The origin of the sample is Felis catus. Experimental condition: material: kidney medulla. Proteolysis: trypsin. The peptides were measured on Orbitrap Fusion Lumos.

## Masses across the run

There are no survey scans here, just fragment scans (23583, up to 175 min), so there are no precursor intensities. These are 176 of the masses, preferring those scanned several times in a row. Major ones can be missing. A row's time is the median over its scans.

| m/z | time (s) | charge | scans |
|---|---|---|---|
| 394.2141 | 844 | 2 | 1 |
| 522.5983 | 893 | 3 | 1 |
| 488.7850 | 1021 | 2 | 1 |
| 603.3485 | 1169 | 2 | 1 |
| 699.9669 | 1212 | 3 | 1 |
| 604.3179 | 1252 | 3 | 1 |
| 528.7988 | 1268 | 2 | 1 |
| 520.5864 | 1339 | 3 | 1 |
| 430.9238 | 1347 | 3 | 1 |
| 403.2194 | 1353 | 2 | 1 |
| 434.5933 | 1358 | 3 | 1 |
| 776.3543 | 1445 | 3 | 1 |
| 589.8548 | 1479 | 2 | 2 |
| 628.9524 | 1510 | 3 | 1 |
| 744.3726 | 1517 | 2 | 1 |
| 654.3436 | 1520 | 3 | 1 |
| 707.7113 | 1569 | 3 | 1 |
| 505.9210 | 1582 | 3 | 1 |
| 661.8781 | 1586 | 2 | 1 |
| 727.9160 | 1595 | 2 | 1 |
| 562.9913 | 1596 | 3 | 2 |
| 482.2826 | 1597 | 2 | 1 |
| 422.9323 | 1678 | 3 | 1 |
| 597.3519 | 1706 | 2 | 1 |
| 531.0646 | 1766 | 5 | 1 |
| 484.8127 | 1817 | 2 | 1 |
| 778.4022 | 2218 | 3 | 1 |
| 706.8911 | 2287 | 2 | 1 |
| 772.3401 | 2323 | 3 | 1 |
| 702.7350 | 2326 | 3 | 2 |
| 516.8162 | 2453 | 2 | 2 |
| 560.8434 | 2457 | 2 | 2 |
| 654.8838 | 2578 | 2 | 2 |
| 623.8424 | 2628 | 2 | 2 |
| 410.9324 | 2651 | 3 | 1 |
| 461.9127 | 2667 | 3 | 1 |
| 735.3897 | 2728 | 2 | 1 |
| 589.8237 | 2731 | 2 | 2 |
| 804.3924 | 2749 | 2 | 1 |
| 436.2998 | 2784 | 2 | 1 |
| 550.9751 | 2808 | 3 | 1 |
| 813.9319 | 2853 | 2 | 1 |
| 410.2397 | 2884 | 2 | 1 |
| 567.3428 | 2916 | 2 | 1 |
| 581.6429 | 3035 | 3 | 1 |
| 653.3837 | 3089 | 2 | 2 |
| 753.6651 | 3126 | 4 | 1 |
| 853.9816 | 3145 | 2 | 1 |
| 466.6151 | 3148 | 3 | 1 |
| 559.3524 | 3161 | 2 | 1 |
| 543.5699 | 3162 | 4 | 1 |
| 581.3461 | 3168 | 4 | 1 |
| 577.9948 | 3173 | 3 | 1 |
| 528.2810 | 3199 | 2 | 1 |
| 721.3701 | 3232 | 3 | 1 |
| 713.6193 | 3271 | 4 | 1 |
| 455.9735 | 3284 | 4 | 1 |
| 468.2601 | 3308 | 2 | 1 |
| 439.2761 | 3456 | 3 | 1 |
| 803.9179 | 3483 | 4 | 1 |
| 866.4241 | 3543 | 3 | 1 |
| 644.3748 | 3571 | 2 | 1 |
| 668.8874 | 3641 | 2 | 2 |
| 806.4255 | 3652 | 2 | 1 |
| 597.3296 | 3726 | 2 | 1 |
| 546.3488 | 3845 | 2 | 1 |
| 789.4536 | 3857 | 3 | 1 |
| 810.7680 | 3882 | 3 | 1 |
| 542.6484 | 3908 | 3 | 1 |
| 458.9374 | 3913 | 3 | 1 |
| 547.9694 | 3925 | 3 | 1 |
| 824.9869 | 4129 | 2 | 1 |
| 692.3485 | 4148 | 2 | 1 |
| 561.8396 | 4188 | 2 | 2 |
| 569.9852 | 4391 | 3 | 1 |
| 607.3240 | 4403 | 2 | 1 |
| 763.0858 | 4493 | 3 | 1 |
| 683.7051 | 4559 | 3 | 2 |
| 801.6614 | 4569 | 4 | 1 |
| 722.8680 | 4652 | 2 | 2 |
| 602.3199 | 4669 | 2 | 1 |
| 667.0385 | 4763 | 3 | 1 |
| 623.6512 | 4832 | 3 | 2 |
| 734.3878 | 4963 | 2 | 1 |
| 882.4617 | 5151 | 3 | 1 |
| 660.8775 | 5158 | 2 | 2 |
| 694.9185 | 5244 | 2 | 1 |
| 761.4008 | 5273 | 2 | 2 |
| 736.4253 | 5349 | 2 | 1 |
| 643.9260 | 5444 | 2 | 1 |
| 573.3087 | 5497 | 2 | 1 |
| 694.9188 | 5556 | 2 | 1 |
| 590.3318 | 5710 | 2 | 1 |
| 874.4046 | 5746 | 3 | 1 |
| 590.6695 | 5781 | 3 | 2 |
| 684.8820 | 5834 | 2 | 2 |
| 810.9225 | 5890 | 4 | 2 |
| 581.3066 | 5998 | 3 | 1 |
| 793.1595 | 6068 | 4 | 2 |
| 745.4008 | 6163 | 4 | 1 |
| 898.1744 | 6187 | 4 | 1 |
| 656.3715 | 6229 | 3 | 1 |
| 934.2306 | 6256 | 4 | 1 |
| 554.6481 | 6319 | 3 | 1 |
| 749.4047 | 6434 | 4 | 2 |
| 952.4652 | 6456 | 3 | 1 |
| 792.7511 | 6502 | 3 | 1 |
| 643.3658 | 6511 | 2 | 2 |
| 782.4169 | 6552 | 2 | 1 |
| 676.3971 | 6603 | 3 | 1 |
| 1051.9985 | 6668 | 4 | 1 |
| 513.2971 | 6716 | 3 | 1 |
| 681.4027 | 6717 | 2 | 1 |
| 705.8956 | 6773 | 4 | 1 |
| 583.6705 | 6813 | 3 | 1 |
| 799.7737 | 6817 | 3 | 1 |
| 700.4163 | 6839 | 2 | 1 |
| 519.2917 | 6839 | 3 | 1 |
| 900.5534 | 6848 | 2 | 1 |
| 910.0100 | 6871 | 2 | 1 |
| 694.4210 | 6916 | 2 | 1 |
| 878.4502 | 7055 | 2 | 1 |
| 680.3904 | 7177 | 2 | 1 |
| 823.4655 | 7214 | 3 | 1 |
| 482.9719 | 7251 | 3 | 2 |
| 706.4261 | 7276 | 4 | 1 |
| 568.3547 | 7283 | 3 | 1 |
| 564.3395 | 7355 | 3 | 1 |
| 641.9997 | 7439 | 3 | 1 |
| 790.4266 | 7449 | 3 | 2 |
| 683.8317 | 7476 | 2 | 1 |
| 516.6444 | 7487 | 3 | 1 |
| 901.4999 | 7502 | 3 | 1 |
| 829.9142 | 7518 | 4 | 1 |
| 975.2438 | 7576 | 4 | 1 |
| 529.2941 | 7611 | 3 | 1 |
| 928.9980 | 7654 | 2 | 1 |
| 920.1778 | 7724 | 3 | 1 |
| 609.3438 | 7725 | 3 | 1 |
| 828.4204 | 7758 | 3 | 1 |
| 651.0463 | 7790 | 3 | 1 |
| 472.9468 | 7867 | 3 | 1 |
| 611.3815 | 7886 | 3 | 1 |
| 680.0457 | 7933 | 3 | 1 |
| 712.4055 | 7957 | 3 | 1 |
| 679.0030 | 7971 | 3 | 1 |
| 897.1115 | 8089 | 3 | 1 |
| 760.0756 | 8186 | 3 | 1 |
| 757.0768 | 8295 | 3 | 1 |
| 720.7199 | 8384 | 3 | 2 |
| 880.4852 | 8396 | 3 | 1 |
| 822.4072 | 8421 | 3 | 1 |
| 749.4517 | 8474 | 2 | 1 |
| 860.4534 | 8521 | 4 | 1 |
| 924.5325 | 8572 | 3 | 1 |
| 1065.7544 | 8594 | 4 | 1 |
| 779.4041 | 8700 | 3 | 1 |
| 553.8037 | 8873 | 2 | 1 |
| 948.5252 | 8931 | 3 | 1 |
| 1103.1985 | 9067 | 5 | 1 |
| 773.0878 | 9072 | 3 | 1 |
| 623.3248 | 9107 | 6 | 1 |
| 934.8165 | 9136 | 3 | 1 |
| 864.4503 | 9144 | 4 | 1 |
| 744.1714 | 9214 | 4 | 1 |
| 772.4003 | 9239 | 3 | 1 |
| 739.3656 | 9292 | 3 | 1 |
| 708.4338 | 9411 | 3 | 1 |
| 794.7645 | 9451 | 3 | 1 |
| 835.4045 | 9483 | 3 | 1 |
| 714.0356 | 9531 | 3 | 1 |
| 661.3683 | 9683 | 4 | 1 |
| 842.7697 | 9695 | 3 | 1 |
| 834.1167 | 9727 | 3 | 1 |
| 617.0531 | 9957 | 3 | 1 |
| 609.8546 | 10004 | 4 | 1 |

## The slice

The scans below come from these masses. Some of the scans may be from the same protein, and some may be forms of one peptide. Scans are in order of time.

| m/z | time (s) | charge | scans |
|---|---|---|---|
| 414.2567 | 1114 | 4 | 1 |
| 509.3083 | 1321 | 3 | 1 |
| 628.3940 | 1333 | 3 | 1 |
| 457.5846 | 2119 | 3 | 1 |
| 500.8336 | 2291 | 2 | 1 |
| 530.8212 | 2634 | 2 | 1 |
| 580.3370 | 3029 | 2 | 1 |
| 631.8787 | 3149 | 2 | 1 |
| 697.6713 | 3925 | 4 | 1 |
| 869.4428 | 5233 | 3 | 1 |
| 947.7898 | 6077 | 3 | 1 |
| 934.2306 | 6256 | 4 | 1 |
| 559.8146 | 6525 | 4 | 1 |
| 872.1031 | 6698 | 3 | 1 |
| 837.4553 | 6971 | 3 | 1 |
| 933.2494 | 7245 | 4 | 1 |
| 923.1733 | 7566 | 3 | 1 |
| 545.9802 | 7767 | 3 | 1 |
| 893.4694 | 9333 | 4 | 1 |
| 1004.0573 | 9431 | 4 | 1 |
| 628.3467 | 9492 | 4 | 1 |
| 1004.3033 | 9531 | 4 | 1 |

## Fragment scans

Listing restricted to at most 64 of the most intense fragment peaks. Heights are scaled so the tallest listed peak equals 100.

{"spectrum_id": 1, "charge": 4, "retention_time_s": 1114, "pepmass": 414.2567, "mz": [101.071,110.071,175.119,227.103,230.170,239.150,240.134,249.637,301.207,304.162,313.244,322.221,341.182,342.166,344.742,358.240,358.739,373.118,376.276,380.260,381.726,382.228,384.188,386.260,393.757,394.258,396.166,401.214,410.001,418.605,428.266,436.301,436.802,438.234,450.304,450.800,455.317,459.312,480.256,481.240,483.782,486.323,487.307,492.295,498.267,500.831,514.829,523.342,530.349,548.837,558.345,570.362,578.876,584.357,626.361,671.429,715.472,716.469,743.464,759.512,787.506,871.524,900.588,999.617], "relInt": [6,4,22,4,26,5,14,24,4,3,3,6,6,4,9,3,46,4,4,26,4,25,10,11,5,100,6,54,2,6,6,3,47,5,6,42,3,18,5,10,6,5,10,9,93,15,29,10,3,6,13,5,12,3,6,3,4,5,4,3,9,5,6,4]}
First choice: K(tmt)EAIQK(tmt)PPER
Posterior probability: 80%
Not ruled out: (tmt)-KEAIQK(tmt)PPER, probability 15%
The site of the modification is ambiguous.
From: IgA constant region (A0A291NGR8)
Assignments under the best match:
Q immonium: 101.071
y_1: 175.119
cleaved tag: 230.170
y_4++: 249.637
y_2: 304.162
y_3-NH3: 384.188
y_3: 401.214
prec-NH3++++: 410.001
b_7+++: 418.605
y_5++: 428.266
a_2: 459.312
y_4-H2O: 480.256
y_4-NH3: 481.240
y_6-NH3++: 483.782
b_2: 487.307
y_6++: 492.295
y_4: 498.267
a_3: 530.349
y_7++: 548.837
b_3: 558.345
b_6-NH3++: 570.362
b_6++: 578.876
y_8++: 584.357
b_4: 671.429

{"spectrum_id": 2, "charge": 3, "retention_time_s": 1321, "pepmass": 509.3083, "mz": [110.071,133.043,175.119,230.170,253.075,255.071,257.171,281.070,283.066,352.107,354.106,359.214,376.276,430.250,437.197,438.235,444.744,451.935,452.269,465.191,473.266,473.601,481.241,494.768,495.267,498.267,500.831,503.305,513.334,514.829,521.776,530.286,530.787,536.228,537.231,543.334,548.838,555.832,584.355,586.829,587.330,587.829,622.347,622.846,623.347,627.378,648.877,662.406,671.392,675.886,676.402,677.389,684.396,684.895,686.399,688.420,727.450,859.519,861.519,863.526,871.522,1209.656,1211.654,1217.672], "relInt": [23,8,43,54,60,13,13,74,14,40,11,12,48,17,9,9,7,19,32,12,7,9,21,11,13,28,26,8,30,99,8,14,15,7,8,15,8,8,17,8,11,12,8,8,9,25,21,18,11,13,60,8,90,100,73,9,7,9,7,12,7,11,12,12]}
First choice: (tmt)-EAIQK(tmt)PPER
Posterior probability: 99%
From: IgA constant region (A0A291NGR8)
Assignments:
y_1: 175.119
cleaved tag: 230.170
b_1: 359.214
b_2: 430.250
y_4-NH3: 481.241
y_4: 498.267
prec-H2O+++: 503.305
b_5++: 514.829
b_3: 543.334
y_7++: 548.838
y_8++: 584.355
b_4: 671.392
b_8++: 676.402

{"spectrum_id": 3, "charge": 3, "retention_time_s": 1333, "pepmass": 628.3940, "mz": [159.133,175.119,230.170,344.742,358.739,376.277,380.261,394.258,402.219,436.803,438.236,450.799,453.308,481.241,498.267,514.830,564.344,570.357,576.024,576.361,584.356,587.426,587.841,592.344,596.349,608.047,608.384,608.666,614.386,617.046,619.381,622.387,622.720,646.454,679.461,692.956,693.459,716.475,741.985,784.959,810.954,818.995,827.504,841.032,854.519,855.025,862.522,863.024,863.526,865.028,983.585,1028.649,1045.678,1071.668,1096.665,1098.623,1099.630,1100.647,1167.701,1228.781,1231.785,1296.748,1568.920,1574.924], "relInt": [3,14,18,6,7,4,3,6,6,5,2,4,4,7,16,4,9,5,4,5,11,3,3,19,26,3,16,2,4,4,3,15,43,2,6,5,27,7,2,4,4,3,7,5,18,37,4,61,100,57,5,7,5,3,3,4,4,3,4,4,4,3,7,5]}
Relative to scan 2, this peptide measures about 357.26 Da heavier. Recurring here: that scan's y_1, y_4 and y_8++. Moved by the same mass, divided by the ion's charge: scan 2's b_1 to 716.475 (b_2 here), b_4 to 1028.649 (b_5 here), b_5++ to 693.459 (b_6++ here), b_8++ to 855.025 (b_9++ here).
First choice: (tmt)-K(tmt)EAIQK(tmt)PPER
Posterior probability: 99%
From: IgA constant region (A0A291NGR8)
Assignments:
y_1: 175.119
cleaved tag: 230.170
b_2++: 358.739
b_3++: 394.258
b_4++: 450.799
y_4-NH3: 481.241
y_4: 498.267
b_5++: 514.830
y_8++: 584.356
b_1: 587.426
prec-H2O+++: 622.387
prec-NH3+++: 622.720
b_6++: 693.459
b_2: 716.475
b_7++: 741.985
b_9++: 855.025
y_6: 983.585
b_5: 1028.649
y_7: 1096.665
y_8: 1167.701
y_9: 1296.748

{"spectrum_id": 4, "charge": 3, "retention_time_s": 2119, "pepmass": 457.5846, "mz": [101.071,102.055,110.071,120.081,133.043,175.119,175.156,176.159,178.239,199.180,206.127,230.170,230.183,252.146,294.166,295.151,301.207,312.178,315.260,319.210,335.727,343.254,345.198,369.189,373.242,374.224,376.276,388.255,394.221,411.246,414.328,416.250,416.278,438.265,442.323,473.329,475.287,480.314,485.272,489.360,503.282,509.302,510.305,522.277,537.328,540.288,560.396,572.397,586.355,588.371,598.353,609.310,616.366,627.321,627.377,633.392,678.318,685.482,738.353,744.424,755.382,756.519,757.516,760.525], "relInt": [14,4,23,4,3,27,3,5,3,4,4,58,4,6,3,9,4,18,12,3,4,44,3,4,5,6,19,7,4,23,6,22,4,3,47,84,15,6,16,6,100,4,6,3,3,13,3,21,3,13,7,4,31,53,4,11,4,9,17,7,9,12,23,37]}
First choice: (tmt)-WSLQSEVHR
Posterior probability: 99%
From: Fascin (FSCN1, A0ABI7WIB7)
Assignments:
Q immonium: 101.071
E immonium: 102.055
H immonium: 110.071
y_1: 175.119
y_3++: 206.127
cleaved tag: 230.170
y_2-H2O: 294.166
y_2-NH3: 295.151
y_2: 312.178
y_6-H2O++: 369.189
a_1: 388.255
y_3-NH3: 394.221
y_3: 411.246
b_1: 416.250
a_2: 475.287
b_2-H2O: 485.272
b_2: 503.282
y_4-H2O: 522.277
y_4: 540.288
a_3: 588.371
b_3-H2O: 598.353
y_5-H2O: 609.310
b_3: 616.366
y_5: 627.321
y_6-NH3: 738.353
b_4: 744.424
y_6: 755.382

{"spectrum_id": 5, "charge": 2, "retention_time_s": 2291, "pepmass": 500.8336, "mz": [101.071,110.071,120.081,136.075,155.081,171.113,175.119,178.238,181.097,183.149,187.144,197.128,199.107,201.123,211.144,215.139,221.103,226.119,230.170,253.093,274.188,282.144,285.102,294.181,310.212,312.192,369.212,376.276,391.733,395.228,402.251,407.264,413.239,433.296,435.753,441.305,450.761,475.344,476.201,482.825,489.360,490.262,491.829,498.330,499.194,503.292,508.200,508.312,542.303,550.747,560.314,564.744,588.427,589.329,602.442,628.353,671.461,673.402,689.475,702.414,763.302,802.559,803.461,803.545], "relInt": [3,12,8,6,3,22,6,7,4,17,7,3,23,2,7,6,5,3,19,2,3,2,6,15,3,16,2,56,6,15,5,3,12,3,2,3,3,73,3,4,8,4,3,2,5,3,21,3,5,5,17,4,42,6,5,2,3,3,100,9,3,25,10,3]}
First choice: TPITIVK(tmt)
Posterior probability: 98%
From: Gelsolin (GSN, A0ABI7X5E1)
Assignments:
a_2: 171.113
b_2-H2O: 181.097
int(PI-CO): 183.149
int(IT-CO): 187.144
int(IT-H2O): 197.128
b_2: 199.107
int(PI): 211.144
int(IT): 215.139
cleaved tag: 230.170
b_3-H2O: 294.181
b_3: 312.192
y_1: 376.276
b_4-H2O: 395.228
b_4: 413.239
y_6-H2O++: 441.305
y_2: 475.344
prec-H2O++: 491.829
b_5-H2O: 508.312
y_3: 588.427
y_4-H2O: 671.461
y_4: 689.475
y_5: 802.559

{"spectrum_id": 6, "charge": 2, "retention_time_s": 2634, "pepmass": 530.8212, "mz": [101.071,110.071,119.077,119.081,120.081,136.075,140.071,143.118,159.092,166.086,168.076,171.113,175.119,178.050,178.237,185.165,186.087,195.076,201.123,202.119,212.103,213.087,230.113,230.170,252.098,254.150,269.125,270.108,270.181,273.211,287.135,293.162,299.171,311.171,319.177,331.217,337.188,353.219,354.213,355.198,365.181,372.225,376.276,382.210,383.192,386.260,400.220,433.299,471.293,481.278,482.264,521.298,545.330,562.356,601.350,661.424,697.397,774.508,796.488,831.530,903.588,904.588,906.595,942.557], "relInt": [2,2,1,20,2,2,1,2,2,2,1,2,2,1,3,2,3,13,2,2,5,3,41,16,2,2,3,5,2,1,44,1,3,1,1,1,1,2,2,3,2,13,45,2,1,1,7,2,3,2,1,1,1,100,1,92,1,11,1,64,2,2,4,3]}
First choice: TQGIVWK(tmt)
Posterior probability: 99%
From: Calpain-2 catalytic subunit (CAPN2, A0ABI7WJN4)
Assignments:
Q immonium: 101.071
int(GI-CO): 143.118
W immonium: 159.092
int(GI): 171.113
int(QG): 186.087
a_2: 202.119
b_2-H2O: 212.103
b_2-NH3: 213.087
b_2: 230.113
cleaved tag: 230.170
b_3-H2O: 269.125
b_3-NH3: 270.108
int(GIV): 270.181
b_3: 287.135
int(QGI): 299.171
a_4: 372.225
y_1: 376.276
b_4-H2O: 382.210
b_4-NH3: 383.192
b_4: 400.220
b_5-H2O: 481.278
b_5-NH3: 482.264
y_2-NH3: 545.330
y_2: 562.356
y_3: 661.424
y_4: 774.508
y_5: 831.530
y_6-NH3: 942.557

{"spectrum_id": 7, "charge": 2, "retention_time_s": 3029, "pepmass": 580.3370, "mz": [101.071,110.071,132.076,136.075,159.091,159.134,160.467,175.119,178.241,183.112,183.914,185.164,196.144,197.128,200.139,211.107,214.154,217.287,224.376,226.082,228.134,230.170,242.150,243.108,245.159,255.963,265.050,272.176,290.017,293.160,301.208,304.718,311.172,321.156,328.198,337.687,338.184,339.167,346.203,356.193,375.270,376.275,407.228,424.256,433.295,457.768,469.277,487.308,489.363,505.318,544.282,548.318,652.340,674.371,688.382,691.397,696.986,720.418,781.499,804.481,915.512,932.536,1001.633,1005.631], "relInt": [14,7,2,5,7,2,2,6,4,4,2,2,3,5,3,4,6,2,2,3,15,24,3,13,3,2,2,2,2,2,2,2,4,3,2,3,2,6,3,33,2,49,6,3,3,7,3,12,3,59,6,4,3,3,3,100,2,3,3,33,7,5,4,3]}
First choice: LNQLWEK(tmt)
Posterior probability: 99%
From: LDL receptor related protein associated protein 1 (LRPAP1, A0ABI7ZB08)
Assignments:
Q immonium: 101.071
W immonium: 159.091
a_2: 200.139
b_2-NH3: 211.107
int(QL-CO): 214.154
b_2: 228.134
cleaved tag: 230.170
int(QL): 242.150
int(NQ): 243.108
a_3: 328.198
b_3-H2O: 338.184
b_3-NH3: 339.167
b_3: 356.193
y_1: 376.275
y_5-H2O++: 457.768
b_4: 469.277
y_2-H2O: 487.308
y_2: 505.318
y_3-NH3: 674.371
y_3: 691.397
y_4: 804.481
y_5-NH3: 915.512
y_5: 932.536

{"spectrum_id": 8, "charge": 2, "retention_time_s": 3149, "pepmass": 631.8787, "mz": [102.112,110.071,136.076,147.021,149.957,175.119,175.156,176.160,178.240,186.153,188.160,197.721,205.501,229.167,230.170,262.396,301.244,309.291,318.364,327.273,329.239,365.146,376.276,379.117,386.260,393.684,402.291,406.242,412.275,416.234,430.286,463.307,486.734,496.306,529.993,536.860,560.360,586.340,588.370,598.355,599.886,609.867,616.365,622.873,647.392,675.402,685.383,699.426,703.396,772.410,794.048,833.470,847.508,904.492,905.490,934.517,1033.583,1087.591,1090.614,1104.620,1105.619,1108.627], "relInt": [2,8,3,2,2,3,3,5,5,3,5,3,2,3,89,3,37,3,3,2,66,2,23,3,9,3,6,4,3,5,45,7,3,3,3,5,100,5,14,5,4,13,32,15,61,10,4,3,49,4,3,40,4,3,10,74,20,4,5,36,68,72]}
First choice: (tmt)-VTWSPSK(tmt)
Posterior probability: 99%
From: IgA constant region (A0A291NGR8)
Assignments:
cleaved tag: 230.170
a_1: 301.244
b_1: 329.239
y_1: 376.276
a_2: 402.291
b_2-H2O: 412.275
b_2: 430.286
y_2: 463.307
y_3: 560.360
a_3: 588.370
b_3-H2O: 598.355
b_3: 616.365
prec-H2O++: 622.873
y_4: 647.392
a_4: 675.402
b_4-H2O: 685.383
b_4: 703.396
y_5: 833.470
y_6: 934.517

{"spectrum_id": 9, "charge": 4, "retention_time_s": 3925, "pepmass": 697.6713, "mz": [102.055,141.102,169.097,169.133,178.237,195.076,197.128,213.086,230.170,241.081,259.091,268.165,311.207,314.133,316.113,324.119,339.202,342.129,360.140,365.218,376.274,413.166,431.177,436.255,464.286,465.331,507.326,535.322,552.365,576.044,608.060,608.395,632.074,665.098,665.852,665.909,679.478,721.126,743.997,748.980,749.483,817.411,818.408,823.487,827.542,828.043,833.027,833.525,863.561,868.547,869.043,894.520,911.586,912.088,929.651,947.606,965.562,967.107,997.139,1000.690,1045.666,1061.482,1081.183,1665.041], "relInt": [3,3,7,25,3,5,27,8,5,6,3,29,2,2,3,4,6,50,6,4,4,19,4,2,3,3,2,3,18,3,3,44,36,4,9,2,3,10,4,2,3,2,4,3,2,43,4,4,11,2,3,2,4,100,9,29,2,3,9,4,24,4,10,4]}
First choice: (ac)-SETAPVAPVAPAPAEK(tmt)APVK(tmt)K(tmt)
Posterior probability: 99%
From: H15 domain-containing protein (H1-3, A0ABI7Y5R8)
Assignments:
a_1: 102.055
int(AP-CO): 141.102
int(AP): 169.097
int(PV-CO): 169.133
int(PV): 197.128
cleaved tag: 230.170
b_2-H2O: 241.081
b_2: 259.091
int(APV): 268.165
int(APVA): 339.202
b_3-H2O: 342.129
b_3: 360.140
int(PVAP): 365.218
y_1: 376.274
b_4-H2O: 413.166
b_4: 431.177
int(PVAPA): 436.255
int(PVAPV): 464.286
y_4++: 465.331
int(PVAPVA): 535.322
y_9+++: 552.365
y_10+++: 576.044
y_11+++: 608.395
y_12+++: 632.074
y_13+++: 665.098
y_6++: 679.478
y_15+++: 721.126
y_7++: 743.997
int(PAPAEK(tmt)): 823.487
y_9++: 828.043
y_10++: 863.561
y_11++: 912.088
y_4: 929.651
y_12++: 947.606
y_13++: 997.139
y_5: 1000.690
y_14++: 1045.666
y_15++: 1081.183

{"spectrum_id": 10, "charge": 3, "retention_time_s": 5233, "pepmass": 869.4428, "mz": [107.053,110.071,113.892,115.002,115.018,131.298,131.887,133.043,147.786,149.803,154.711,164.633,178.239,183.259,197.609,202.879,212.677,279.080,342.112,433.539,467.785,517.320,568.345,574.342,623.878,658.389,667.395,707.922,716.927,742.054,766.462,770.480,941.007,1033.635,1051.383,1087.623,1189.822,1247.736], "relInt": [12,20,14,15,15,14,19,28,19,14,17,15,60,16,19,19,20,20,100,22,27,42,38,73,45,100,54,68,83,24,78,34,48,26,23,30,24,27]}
First choice: LAGK(tmt)PTHVNVSVVM(ox)SDVEGVC(cam)Y
Posterior probability: 90%
From: IgA constant region (A0A291NGR8)
Assignments:
H immonium: 110.071
C(cam) immonium: 133.043
y_2: 342.112
b_7++: 467.785
b_8++: 517.320
b_9++: 574.342
b_10++: 623.878
b_11-H2O++: 658.389
b_11++: 667.395
b_12-H2O++: 707.922
b_12++: 716.927
b_13++: 766.462
b_16++: 941.007
b_8: 1033.635

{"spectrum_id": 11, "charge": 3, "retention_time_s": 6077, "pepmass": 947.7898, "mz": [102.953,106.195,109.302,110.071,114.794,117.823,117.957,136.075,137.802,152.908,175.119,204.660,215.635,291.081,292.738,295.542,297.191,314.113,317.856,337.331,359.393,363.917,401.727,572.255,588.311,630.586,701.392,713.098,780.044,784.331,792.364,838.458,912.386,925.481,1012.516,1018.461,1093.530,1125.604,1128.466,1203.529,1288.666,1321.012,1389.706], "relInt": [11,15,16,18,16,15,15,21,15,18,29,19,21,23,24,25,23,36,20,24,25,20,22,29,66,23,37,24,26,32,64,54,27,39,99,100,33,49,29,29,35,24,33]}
First choice: NWRDPDQTDGPGLTYLSSHIANVER
Posterior probability: 99%
From: Gelsolin (GSN, A0ABI7X5E1)
Assignments:
H immonium: 110.071
Y immonium: 136.075
y_1: 175.119
b_4: 572.255
y_5: 588.311
y_6: 701.392
b_6: 784.331
y_7: 838.458
b_7: 912.386
y_8: 925.481
y_9: 1012.516
y_10: 1125.604
b_9: 1128.466
y_11: 1288.666
y_12: 1389.706

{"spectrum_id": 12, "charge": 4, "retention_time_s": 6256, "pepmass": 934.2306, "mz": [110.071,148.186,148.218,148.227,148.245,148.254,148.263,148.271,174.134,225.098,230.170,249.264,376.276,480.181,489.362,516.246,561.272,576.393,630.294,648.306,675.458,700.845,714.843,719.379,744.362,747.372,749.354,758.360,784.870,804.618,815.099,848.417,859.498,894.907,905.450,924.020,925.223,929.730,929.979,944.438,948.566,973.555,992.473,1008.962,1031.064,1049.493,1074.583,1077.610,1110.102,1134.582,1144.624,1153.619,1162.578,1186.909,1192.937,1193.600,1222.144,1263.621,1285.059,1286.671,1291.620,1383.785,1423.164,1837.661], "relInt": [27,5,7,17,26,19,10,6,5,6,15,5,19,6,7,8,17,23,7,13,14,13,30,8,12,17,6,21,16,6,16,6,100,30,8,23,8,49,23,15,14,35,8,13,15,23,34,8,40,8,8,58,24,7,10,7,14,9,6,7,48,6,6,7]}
First choice: (tmt)-SEDSVTGSGLEHSASDVEPGK(tmt)EESWVSIK(tmt)
Posterior probability: 99%
From: A kinase-anchoring proteins AKAP-5 and AKAP-12 calmodulin (CaM)-binding domain-containing protein (AKAP12, A0ABI7Y1Y1)
Assignments:
H immonium: 110.071
int(HS): 225.098
cleaved tag: 230.170
y_1: 376.276
y_2: 489.362
b_3: 561.272
y_3: 576.393
b_4-H2O: 630.294
b_4: 648.306
y_4: 675.458
b_12++: 714.843
a_5: 719.379
b_5: 747.372
b_13-H2O++: 749.354
b_13++: 758.360
b_14-H2O++: 784.870
y_18+++: 815.099
b_6: 848.417
y_11++: 859.498
b_16++: 894.907
b_7: 905.450
y_12++: 924.020
prec-H2O++++: 929.730
prec-NH3++++: 929.979
b_17++: 944.438
y_6: 948.566
y_13++: 973.555
b_8: 992.473
b_18++: 1008.962
y_14++: 1031.064
b_9: 1049.493
y_15++: 1074.583
y_7: 1077.610
y_16++: 1110.102
a_10: 1134.582
y_17++: 1153.619
b_10: 1162.578
y_18++: 1222.144
a_11: 1263.621
y_19++: 1286.671
b_11: 1291.620

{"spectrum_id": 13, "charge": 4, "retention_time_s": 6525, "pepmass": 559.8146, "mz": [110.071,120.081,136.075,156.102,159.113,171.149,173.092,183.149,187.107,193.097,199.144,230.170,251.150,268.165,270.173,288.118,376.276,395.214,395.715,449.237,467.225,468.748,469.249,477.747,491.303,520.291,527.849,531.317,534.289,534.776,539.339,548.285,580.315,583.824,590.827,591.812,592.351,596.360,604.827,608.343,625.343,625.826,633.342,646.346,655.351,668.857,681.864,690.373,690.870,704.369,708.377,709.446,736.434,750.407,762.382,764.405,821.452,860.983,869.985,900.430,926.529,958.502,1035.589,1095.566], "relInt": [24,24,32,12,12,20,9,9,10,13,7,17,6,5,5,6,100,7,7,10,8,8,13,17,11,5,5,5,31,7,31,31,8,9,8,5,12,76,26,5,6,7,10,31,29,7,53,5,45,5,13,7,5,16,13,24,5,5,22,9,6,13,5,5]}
First choice: DDSSK(tmt)PVHLTAFLGYK(tmt)
Posterior probability: 99%
From: Large ribosomal subunit protein uL3 (RPL3, A0ABI7YCV3)
Assignments:
H immonium: 110.071
F immonium: 120.081
Y immonium: 136.075
int(TA): 173.092
cleaved tag: 230.170
int(HL): 251.150
y_2++: 270.173
y_1: 376.276
y_2: 539.339
b_8++: 548.285
y_3: 596.360
b_9++: 604.827
b_10-H2O++: 646.346
b_10++: 655.351
b_11-H2O++: 681.864
b_11++: 690.870
y_4: 709.446
b_5: 762.382
b_12++: 764.405
b_7: 958.502
b_8: 1095.566

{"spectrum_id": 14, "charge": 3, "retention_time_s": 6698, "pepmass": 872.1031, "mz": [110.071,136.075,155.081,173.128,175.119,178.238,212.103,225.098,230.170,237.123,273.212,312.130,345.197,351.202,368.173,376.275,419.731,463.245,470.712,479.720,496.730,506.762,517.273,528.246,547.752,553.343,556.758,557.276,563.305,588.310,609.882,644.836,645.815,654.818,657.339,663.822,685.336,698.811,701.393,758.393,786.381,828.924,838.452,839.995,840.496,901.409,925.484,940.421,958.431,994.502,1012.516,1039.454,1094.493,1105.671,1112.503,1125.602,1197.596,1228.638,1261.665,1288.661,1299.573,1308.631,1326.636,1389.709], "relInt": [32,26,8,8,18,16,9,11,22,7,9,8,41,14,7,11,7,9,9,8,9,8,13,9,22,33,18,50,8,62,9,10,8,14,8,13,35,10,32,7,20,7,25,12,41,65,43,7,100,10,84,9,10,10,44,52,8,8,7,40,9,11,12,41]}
Against scan 11, the neutral mass is about 227.06 Da lighter. Recurring here: scan 11's y_5, y_6, y_7, y_8, y_9, y_10, y_11 and y_12. Moved by the same mass: that scan's b_4 to 345.197 (b_1 here), b_6 to 557.276 (b_3 here), b_7 to 685.336 (b_4 here), b_9 to 901.409 (b_6 here).
First choice: (tmt)-DPDQTDGPGLTYLSSHIANVER
Posterior probability: 99%
From: Gelsolin (GSN, A0ABI7X5E1)
Assignments:
H immonium: 110.071
Y immonium: 136.075
int(GP): 155.081
y_1: 175.119
int(GPG): 212.103
int(SH): 225.098
cleaved tag: 230.170
int(SSH): 312.130
b_1: 345.197
y_6++: 351.202
y_7++: 419.731
y_8++: 463.245
y_9++: 506.762
y_4: 517.273
b_3: 557.276
y_10++: 563.305
y_5: 588.310
y_11++: 644.836
a_4: 657.339
b_4: 685.336
y_6: 701.393
a_5: 758.393
b_5: 786.381
y_7: 838.452
b_6: 901.409
y_8: 925.484
b_7-H2O: 940.421
b_7: 958.431
y_9-H2O: 994.502
y_9: 1012.516
b_9-H2O: 1094.493
b_9: 1112.503
y_10: 1125.602
y_11: 1288.661
b_11-H2O: 1308.631
b_11: 1326.636
y_12: 1389.709

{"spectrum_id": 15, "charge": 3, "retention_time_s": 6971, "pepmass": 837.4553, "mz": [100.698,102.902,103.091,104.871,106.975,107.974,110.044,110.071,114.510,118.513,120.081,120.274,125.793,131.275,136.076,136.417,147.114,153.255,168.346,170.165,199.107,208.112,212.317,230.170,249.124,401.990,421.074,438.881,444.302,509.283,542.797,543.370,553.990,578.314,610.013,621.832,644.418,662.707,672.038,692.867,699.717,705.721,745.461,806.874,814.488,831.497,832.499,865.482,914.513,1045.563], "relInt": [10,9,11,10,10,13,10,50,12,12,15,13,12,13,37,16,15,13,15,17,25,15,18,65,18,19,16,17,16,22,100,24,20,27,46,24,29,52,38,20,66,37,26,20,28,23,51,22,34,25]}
First choice: (tmt)-TLVTTSHDASVK(tmt)EWTITY
Posterior probability: 99%
From: WD repeat domain 1 (WDR1, A0ABI7ZXA9)
Assignments:
H immonium: 110.071
Y immonium: 136.076
cleaved tag: 230.170
b_2: 444.302
b_8++: 542.797
b_3: 543.370
b_9++: 578.314
b_10++: 621.832
b_4: 644.418
b_5: 745.461
b_6-H2O: 814.488
b_6: 832.499
b_13++: 914.513

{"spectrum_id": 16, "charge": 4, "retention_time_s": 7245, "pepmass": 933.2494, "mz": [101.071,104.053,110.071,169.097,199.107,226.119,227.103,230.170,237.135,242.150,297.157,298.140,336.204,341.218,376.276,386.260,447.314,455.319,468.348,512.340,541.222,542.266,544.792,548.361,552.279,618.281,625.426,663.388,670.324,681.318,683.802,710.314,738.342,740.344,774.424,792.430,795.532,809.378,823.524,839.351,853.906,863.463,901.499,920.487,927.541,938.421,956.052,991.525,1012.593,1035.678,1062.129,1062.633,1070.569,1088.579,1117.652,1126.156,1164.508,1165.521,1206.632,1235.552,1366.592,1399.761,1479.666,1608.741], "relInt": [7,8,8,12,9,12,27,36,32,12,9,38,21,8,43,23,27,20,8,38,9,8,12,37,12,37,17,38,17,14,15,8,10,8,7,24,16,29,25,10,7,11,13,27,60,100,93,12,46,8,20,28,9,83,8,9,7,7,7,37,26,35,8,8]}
First choice: VHVSEEGAEPEAMLQVLGPK(tmt)PTLPAGAEDTAK(tmt)
Posterior probability: 99%
From: Gelsolin (GSN, A0ABI7X5E1)
Assignments:
Q immonium: 101.071
M immonium: 104.053
H immonium: 110.071
int(PA): 169.097
int(PT): 199.107
int(PAG): 226.119
int(EP): 227.103
cleaved tag: 230.170
b_2: 237.135
int(LQ): 242.150
int(PAGA): 297.157
int(AEP): 298.140
b_3: 336.204
int(LQV): 341.218
y_1: 376.276
y_2: 447.314
int(PK(tmt)): 455.319
int(GPK(tmt)): 512.340
int(PAGAED): 541.222
int(PEAML): 542.266
y_9++: 544.792
y_3: 548.361
b_5: 552.279
b_12++: 618.281
int(LGPK(tmt)): 625.426
y_4: 663.388
int(PEAMLQ): 670.324
b_6: 681.318
b_13++: 683.802
b_7: 738.342
b_14++: 740.344
y_5-H2O: 774.424
y_5: 792.430
b_8: 809.378
b_16++: 853.906
y_6: 863.463
y_7: 920.487
y_14++: 927.541
b_9: 938.421
y_15++: 956.052
y_8: 991.525
y_16++: 1012.593
y_17++: 1062.129
y_17++ isotope: 1062.633
y_9-H2O: 1070.569
y_9: 1088.579
y_18-NH3++: 1117.652
y_18++: 1126.156
b_11: 1164.508
b_11 isotope: 1165.521
b_12: 1235.552
b_13: 1366.592
y_12: 1399.761
b_14: 1479.666

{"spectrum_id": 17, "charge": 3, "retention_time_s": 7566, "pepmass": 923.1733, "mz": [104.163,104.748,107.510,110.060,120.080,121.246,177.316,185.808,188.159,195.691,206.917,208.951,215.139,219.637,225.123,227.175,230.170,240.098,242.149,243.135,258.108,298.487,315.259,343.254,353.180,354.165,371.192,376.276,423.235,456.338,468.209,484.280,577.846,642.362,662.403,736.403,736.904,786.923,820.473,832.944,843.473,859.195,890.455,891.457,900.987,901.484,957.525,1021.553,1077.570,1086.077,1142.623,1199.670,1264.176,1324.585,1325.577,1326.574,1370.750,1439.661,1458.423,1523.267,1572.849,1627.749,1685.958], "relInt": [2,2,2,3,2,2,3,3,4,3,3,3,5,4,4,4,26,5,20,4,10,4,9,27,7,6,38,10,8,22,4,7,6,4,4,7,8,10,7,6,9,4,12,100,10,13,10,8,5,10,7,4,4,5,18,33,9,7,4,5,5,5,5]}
First choice: IQEIIEQLDITTSEYEK(tmt)EK(tmt)
Posterior probability: 99%
From: 60 kDa heat shock protein, mitochondrial (A0ABI7YC12)
Assignments:
b_2-NH3: 225.123
cleaved tag: 230.170
b_2: 242.149
b_3-H2O: 353.180
b_3-NH3: 354.165
b_3: 371.192
y_1: 376.276
b_4: 484.280
y_5++: 577.846
y_6++: 642.362
y_8++: 736.403
y_8++ isotope: 736.904
y_9++: 786.923
y_10++: 843.473
y_11++: 900.987
y_11++ isotope: 901.484
y_12++: 957.525
y_13++: 1021.553
y_14-NH3++: 1077.570
y_14++: 1086.077
y_15++: 1142.623
y_7: 1370.750
y_9: 1572.849
y_10: 1685.958

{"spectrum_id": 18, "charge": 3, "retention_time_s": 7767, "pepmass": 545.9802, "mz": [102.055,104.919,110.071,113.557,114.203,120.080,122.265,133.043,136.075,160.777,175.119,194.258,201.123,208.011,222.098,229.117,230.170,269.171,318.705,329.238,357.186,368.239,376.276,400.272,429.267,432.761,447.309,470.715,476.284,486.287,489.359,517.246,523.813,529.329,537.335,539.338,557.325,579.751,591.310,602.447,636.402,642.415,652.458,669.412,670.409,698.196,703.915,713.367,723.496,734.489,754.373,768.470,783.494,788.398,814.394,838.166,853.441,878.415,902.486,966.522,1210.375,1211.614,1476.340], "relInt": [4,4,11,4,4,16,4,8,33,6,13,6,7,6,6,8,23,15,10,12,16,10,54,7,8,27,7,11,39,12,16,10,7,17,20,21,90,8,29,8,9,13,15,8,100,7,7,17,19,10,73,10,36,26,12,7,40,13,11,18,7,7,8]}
First choice: (tmt)-GAAGALLVYDITSR
Posterior probability: 99%
From: Ras-related protein Rab-4 (A0ABI7Y3U8)
Assignments:
Y immonium: 136.075
y_1: 175.119
int(DI-CO): 201.123
int(DI): 229.117
cleaved tag: 230.170
b_3: 429.267
y_4: 476.284
b_4: 486.287
a_5: 529.329
b_5: 557.325
y_5: 591.310
a_6: 642.415
b_6: 670.409
y_6: 754.373
b_7: 783.494
y_7: 853.441
y_8: 966.522

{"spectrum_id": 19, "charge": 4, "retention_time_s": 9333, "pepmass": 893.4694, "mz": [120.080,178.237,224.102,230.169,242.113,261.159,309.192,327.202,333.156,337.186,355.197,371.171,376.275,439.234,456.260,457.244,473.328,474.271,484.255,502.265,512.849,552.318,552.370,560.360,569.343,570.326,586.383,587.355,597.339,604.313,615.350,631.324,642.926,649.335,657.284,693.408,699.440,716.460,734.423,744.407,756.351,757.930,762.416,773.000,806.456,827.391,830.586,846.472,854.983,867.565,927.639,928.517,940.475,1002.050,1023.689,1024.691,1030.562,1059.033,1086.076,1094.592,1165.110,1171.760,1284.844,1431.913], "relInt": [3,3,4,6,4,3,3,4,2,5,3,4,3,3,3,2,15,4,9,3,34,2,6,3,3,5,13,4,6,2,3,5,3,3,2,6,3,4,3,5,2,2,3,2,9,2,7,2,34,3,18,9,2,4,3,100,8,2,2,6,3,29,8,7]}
First choice: TSDPAGQVAIAC(cam)LVQGFFPPEPVRVTWSPSK(tmt)
Posterior probability: 90%
From: IgA constant region (A0A291NGR8)
Assignments:
F immonium: 120.080
cleaved tag: 230.169
int(QGF): 333.156
int(WSP): 371.171
y_1: 376.275
y_3: 560.360
y_13+++: 570.326
b_7: 657.284
y_10++: 693.408
b_8: 756.351
y_11++: 757.930
y_12++: 806.456
b_9: 827.391
y_13-NH3++: 846.472
y_13++: 854.983
y_14++: 928.517
b_10: 940.475
y_15++: 1002.050
y_16++: 1030.562
y_17-NH3++: 1086.076
y_17++: 1094.592

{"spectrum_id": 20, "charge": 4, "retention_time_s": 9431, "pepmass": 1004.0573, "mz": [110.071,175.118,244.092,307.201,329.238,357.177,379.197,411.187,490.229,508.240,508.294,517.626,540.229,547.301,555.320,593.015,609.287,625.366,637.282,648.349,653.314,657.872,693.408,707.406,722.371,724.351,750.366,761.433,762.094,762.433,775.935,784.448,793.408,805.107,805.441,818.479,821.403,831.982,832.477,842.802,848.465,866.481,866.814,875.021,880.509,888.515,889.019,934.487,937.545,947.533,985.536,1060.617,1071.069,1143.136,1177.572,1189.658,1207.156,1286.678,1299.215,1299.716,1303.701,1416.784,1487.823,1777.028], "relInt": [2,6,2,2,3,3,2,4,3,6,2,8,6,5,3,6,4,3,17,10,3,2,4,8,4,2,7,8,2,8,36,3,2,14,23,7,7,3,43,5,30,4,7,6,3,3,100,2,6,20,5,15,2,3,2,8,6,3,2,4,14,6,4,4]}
First choice: (tmt)-VLENTFRPQVHLLPPPSEELALNELVSLTC(cam)LVR
Posterior probability: 99%
From: IgA constant region (A0A291NGR8)
Assignments:
H immonium: 110.071
y_1: 175.118
int(EN): 244.092
b_1: 329.238
int(LEN): 357.177
int(PPPS): 379.197
int(PPSE): 411.187
int(PPPSE): 508.240
b_11+++: 517.626
int(PPSEE): 540.229
y_4: 547.301
b_12+++: 555.320
b_13+++: 593.015
b_14+++: 625.366
int(PPPSEE): 637.282
y_5: 648.349
int(PPSEEL): 653.314
b_9++: 657.872
b_10++: 707.406
y_6: 761.433
b_18+++: 762.094
b_11++: 775.935
b_19+++: 805.107
b_19+++ isotope: 805.441
b_12++: 832.477
b_20+++: 842.802
y_7: 848.465
b_21+++: 866.481
b_21+++ isotope: 866.814
b_13-NH3++: 880.509
b_13++: 889.019
b_14++: 937.545
y_8: 947.533
y_9: 1060.617
y_10: 1189.658
b_19++: 1207.156
y_11-NH3: 1286.678
b_21++: 1299.215
b_21++ isotope: 1299.716
y_11: 1303.701
y_12: 1416.784
y_13: 1487.823
b_13: 1777.028

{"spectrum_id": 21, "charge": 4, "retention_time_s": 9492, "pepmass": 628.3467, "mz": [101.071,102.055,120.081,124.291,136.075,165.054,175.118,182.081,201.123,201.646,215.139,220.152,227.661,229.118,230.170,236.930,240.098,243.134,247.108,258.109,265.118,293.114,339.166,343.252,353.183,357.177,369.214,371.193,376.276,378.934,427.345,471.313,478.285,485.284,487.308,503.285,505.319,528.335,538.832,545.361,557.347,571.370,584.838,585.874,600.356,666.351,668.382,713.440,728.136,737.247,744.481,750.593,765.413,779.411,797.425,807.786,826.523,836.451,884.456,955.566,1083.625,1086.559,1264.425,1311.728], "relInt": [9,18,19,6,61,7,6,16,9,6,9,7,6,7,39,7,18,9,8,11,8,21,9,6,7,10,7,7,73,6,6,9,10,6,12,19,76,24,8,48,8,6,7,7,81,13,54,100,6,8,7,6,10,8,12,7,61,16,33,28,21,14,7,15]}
First choice: (tmt)-IQEIIEQLDITTSEYEK(tmt)
Posterior probability: 99%
From: 60 kDa heat shock protein, mitochondrial (A0ABI7YC12)
Assignments:
Q immonium: 101.071
E immonium: 102.055
Y immonium: 136.075
int(LD-CO): 201.123
int(IT): 215.139
int(LD): 229.118
cleaved tag: 230.170
int(QE-H2O): 240.098
int(EI): 243.134
int(QE): 258.109
int(EY-CO): 265.118
int(EY): 293.114
b_1: 343.252
int(QEI-H2O): 353.183
int(QLD): 357.177
int(QEI): 371.193
y_1: 376.276
b_2: 471.313
y_2-H2O: 487.308
y_2: 505.319
b_3: 600.356
y_3: 668.382
b_4: 713.440
y_4-H2O: 779.411
y_4: 797.425
b_5: 826.523
y_5: 884.456
b_6: 955.566
b_7: 1083.625
y_7: 1086.559
b_9: 1311.728

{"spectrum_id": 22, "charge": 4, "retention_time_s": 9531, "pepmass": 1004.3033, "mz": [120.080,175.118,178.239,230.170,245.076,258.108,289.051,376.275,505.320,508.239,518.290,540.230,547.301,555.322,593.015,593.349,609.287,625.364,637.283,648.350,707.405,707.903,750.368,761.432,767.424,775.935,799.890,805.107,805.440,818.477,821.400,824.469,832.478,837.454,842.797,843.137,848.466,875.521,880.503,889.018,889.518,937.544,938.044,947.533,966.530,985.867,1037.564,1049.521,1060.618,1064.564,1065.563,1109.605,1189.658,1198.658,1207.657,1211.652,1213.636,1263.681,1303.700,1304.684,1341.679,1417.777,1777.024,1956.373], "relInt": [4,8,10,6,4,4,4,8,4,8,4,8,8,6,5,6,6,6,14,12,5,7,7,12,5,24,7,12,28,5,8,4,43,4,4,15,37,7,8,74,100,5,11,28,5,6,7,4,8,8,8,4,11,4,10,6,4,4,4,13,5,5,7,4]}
First choice: (tmt)-VLENTFRPQVHLLPPPSEELALN(deam)ELVSLTC(cam)LVR
Posterior probability: 40%
From: IgA constant region (A0A291NGR8), if the peptide is right
Assignments:
F immonium: 120.080
y_1: 175.118
cleaved tag: 230.170
int(N(deam)E): 245.076
int(PPPSE): 508.239
int(PPSEE): 540.230
y_4: 547.301
b_12+++: 555.322
b_13+++: 593.015
b_13+++ isotope: 593.349
b_14+++: 625.364
int(PPPSEE): 637.283
y_5: 648.350
b_10++: 707.405
b_10++ isotope: 707.903
y_6: 761.432
b_11-NH3++: 767.424
b_11++: 775.935
b_19+++: 805.107
b_19+++ isotope: 805.440
b_12++: 832.478
b_20+++: 842.797
y_7: 848.466
b_13-NH3++: 880.503
b_13++: 889.018
b_13++ isotope: 889.518
b_14++: 937.544
b_14++ isotope: 938.044
y_8: 947.533
y_9: 1060.618
y_10: 1189.658
y_11: 1304.684
y_12: 1417.777
b_13: 1777.024

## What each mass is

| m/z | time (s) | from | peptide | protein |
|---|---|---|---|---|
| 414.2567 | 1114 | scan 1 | K(tmt)EAIQK(tmt)PPER (site uncertain) | IgA constant region (A0A291NGR8) |
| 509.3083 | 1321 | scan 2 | (tmt)-EAIQK(tmt)PPER | IgA constant region (A0A291NGR8) |
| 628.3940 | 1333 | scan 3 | (tmt)-K(tmt)EAIQK(tmt)PPER | IgA constant region (A0A291NGR8) |
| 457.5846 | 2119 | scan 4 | (tmt)-WSLQSEVHR | FSCN1 |
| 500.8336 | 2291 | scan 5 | TPITIVK(tmt) | GSN |
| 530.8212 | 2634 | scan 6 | TQGIVWK(tmt) | CAPN2 |
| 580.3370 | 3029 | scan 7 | LNQLWEK(tmt) | LRPAP1 |
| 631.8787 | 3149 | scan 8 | (tmt)-VTWSPSK(tmt) | IgA constant region (A0A291NGR8) |
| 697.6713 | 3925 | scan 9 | (ac)-SETAPVAPVAPAPAEK(tmt)APVK(tmt)K(tmt) | H1-3 |
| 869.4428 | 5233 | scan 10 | LAGK(tmt)PTHVNVSVVM(ox)SDVEGVC(cam)Y | IgA constant region (A0A291NGR8) |
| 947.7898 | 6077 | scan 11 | NWRDPDQTDGPGLTYLSSHIANVER | GSN |
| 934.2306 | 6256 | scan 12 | (tmt)-SEDSVTGSGLEHSASDVEPGK(tmt)EESWVSIK(tmt) | AKAP12 |
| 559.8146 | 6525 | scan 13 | DDSSK(tmt)PVHLTAFLGYK(tmt) | RPL3 |
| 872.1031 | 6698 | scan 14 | (tmt)-DPDQTDGPGLTYLSSHIANVER | GSN |
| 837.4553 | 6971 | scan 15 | (tmt)-TLVTTSHDASVK(tmt)EWTITY | WDR1 |
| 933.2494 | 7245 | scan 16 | VHVSEEGAEPEAMLQVLGPK(tmt)PTLPAGAEDTAK(tmt) | GSN |
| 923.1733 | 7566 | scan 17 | IQEIIEQLDITTSEYEK(tmt)EK(tmt) | 60 kDa heat shock protein, mitochondrial (A0ABI7YC12) |
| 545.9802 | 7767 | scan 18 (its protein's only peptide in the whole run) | (tmt)-GAAGALLVYDITSR | Ras-related protein Rab-4 (A0ABI7Y3U8) (rests on one peptide) |
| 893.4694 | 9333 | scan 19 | TSDPAGQVAIAC(cam)LVQGFFPPEPVRVTWSPSK(tmt) | IgA constant region (A0A291NGR8) |
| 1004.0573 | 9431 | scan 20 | (tmt)-VLENTFRPQVHLLPPPSEELALNELVSLTC(cam)LVR | IgA constant region (A0A291NGR8) |
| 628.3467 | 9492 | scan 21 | (tmt)-IQEIIEQLDITTSEYEK(tmt) | 60 kDa heat shock protein, mitochondrial (A0ABI7YC12) |
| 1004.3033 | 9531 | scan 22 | (tmt)-VLENTFRPQVHLLPPPSEELALN(deam)ELVSLTC(cam)LVR (only a guess) | IgA constant region (A0A291NGR8), if the peptide is right |

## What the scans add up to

- Scans 1, 2, 3, 8, 10, 19 and 20: 6 peptides of IgA constant region (A0A291NGR8). These scans cover residues 56-86, 199-208, 253-285 and 364-385 of its 385 residues. Scan 22 may belong here too.
- Scans 5, 11, 14 and 16: 4 peptides of Gelsolin (GSN, A0ABI7X5E1). These scans cover residues 218-249, 355-379 and 702-708 of its 742 residues.
- Scans 17 and 21: 2 peptides of 60 kDa heat shock protein, mitochondrial (A0ABI7YC12). These scans cover residues 361-379 of its 563 residues.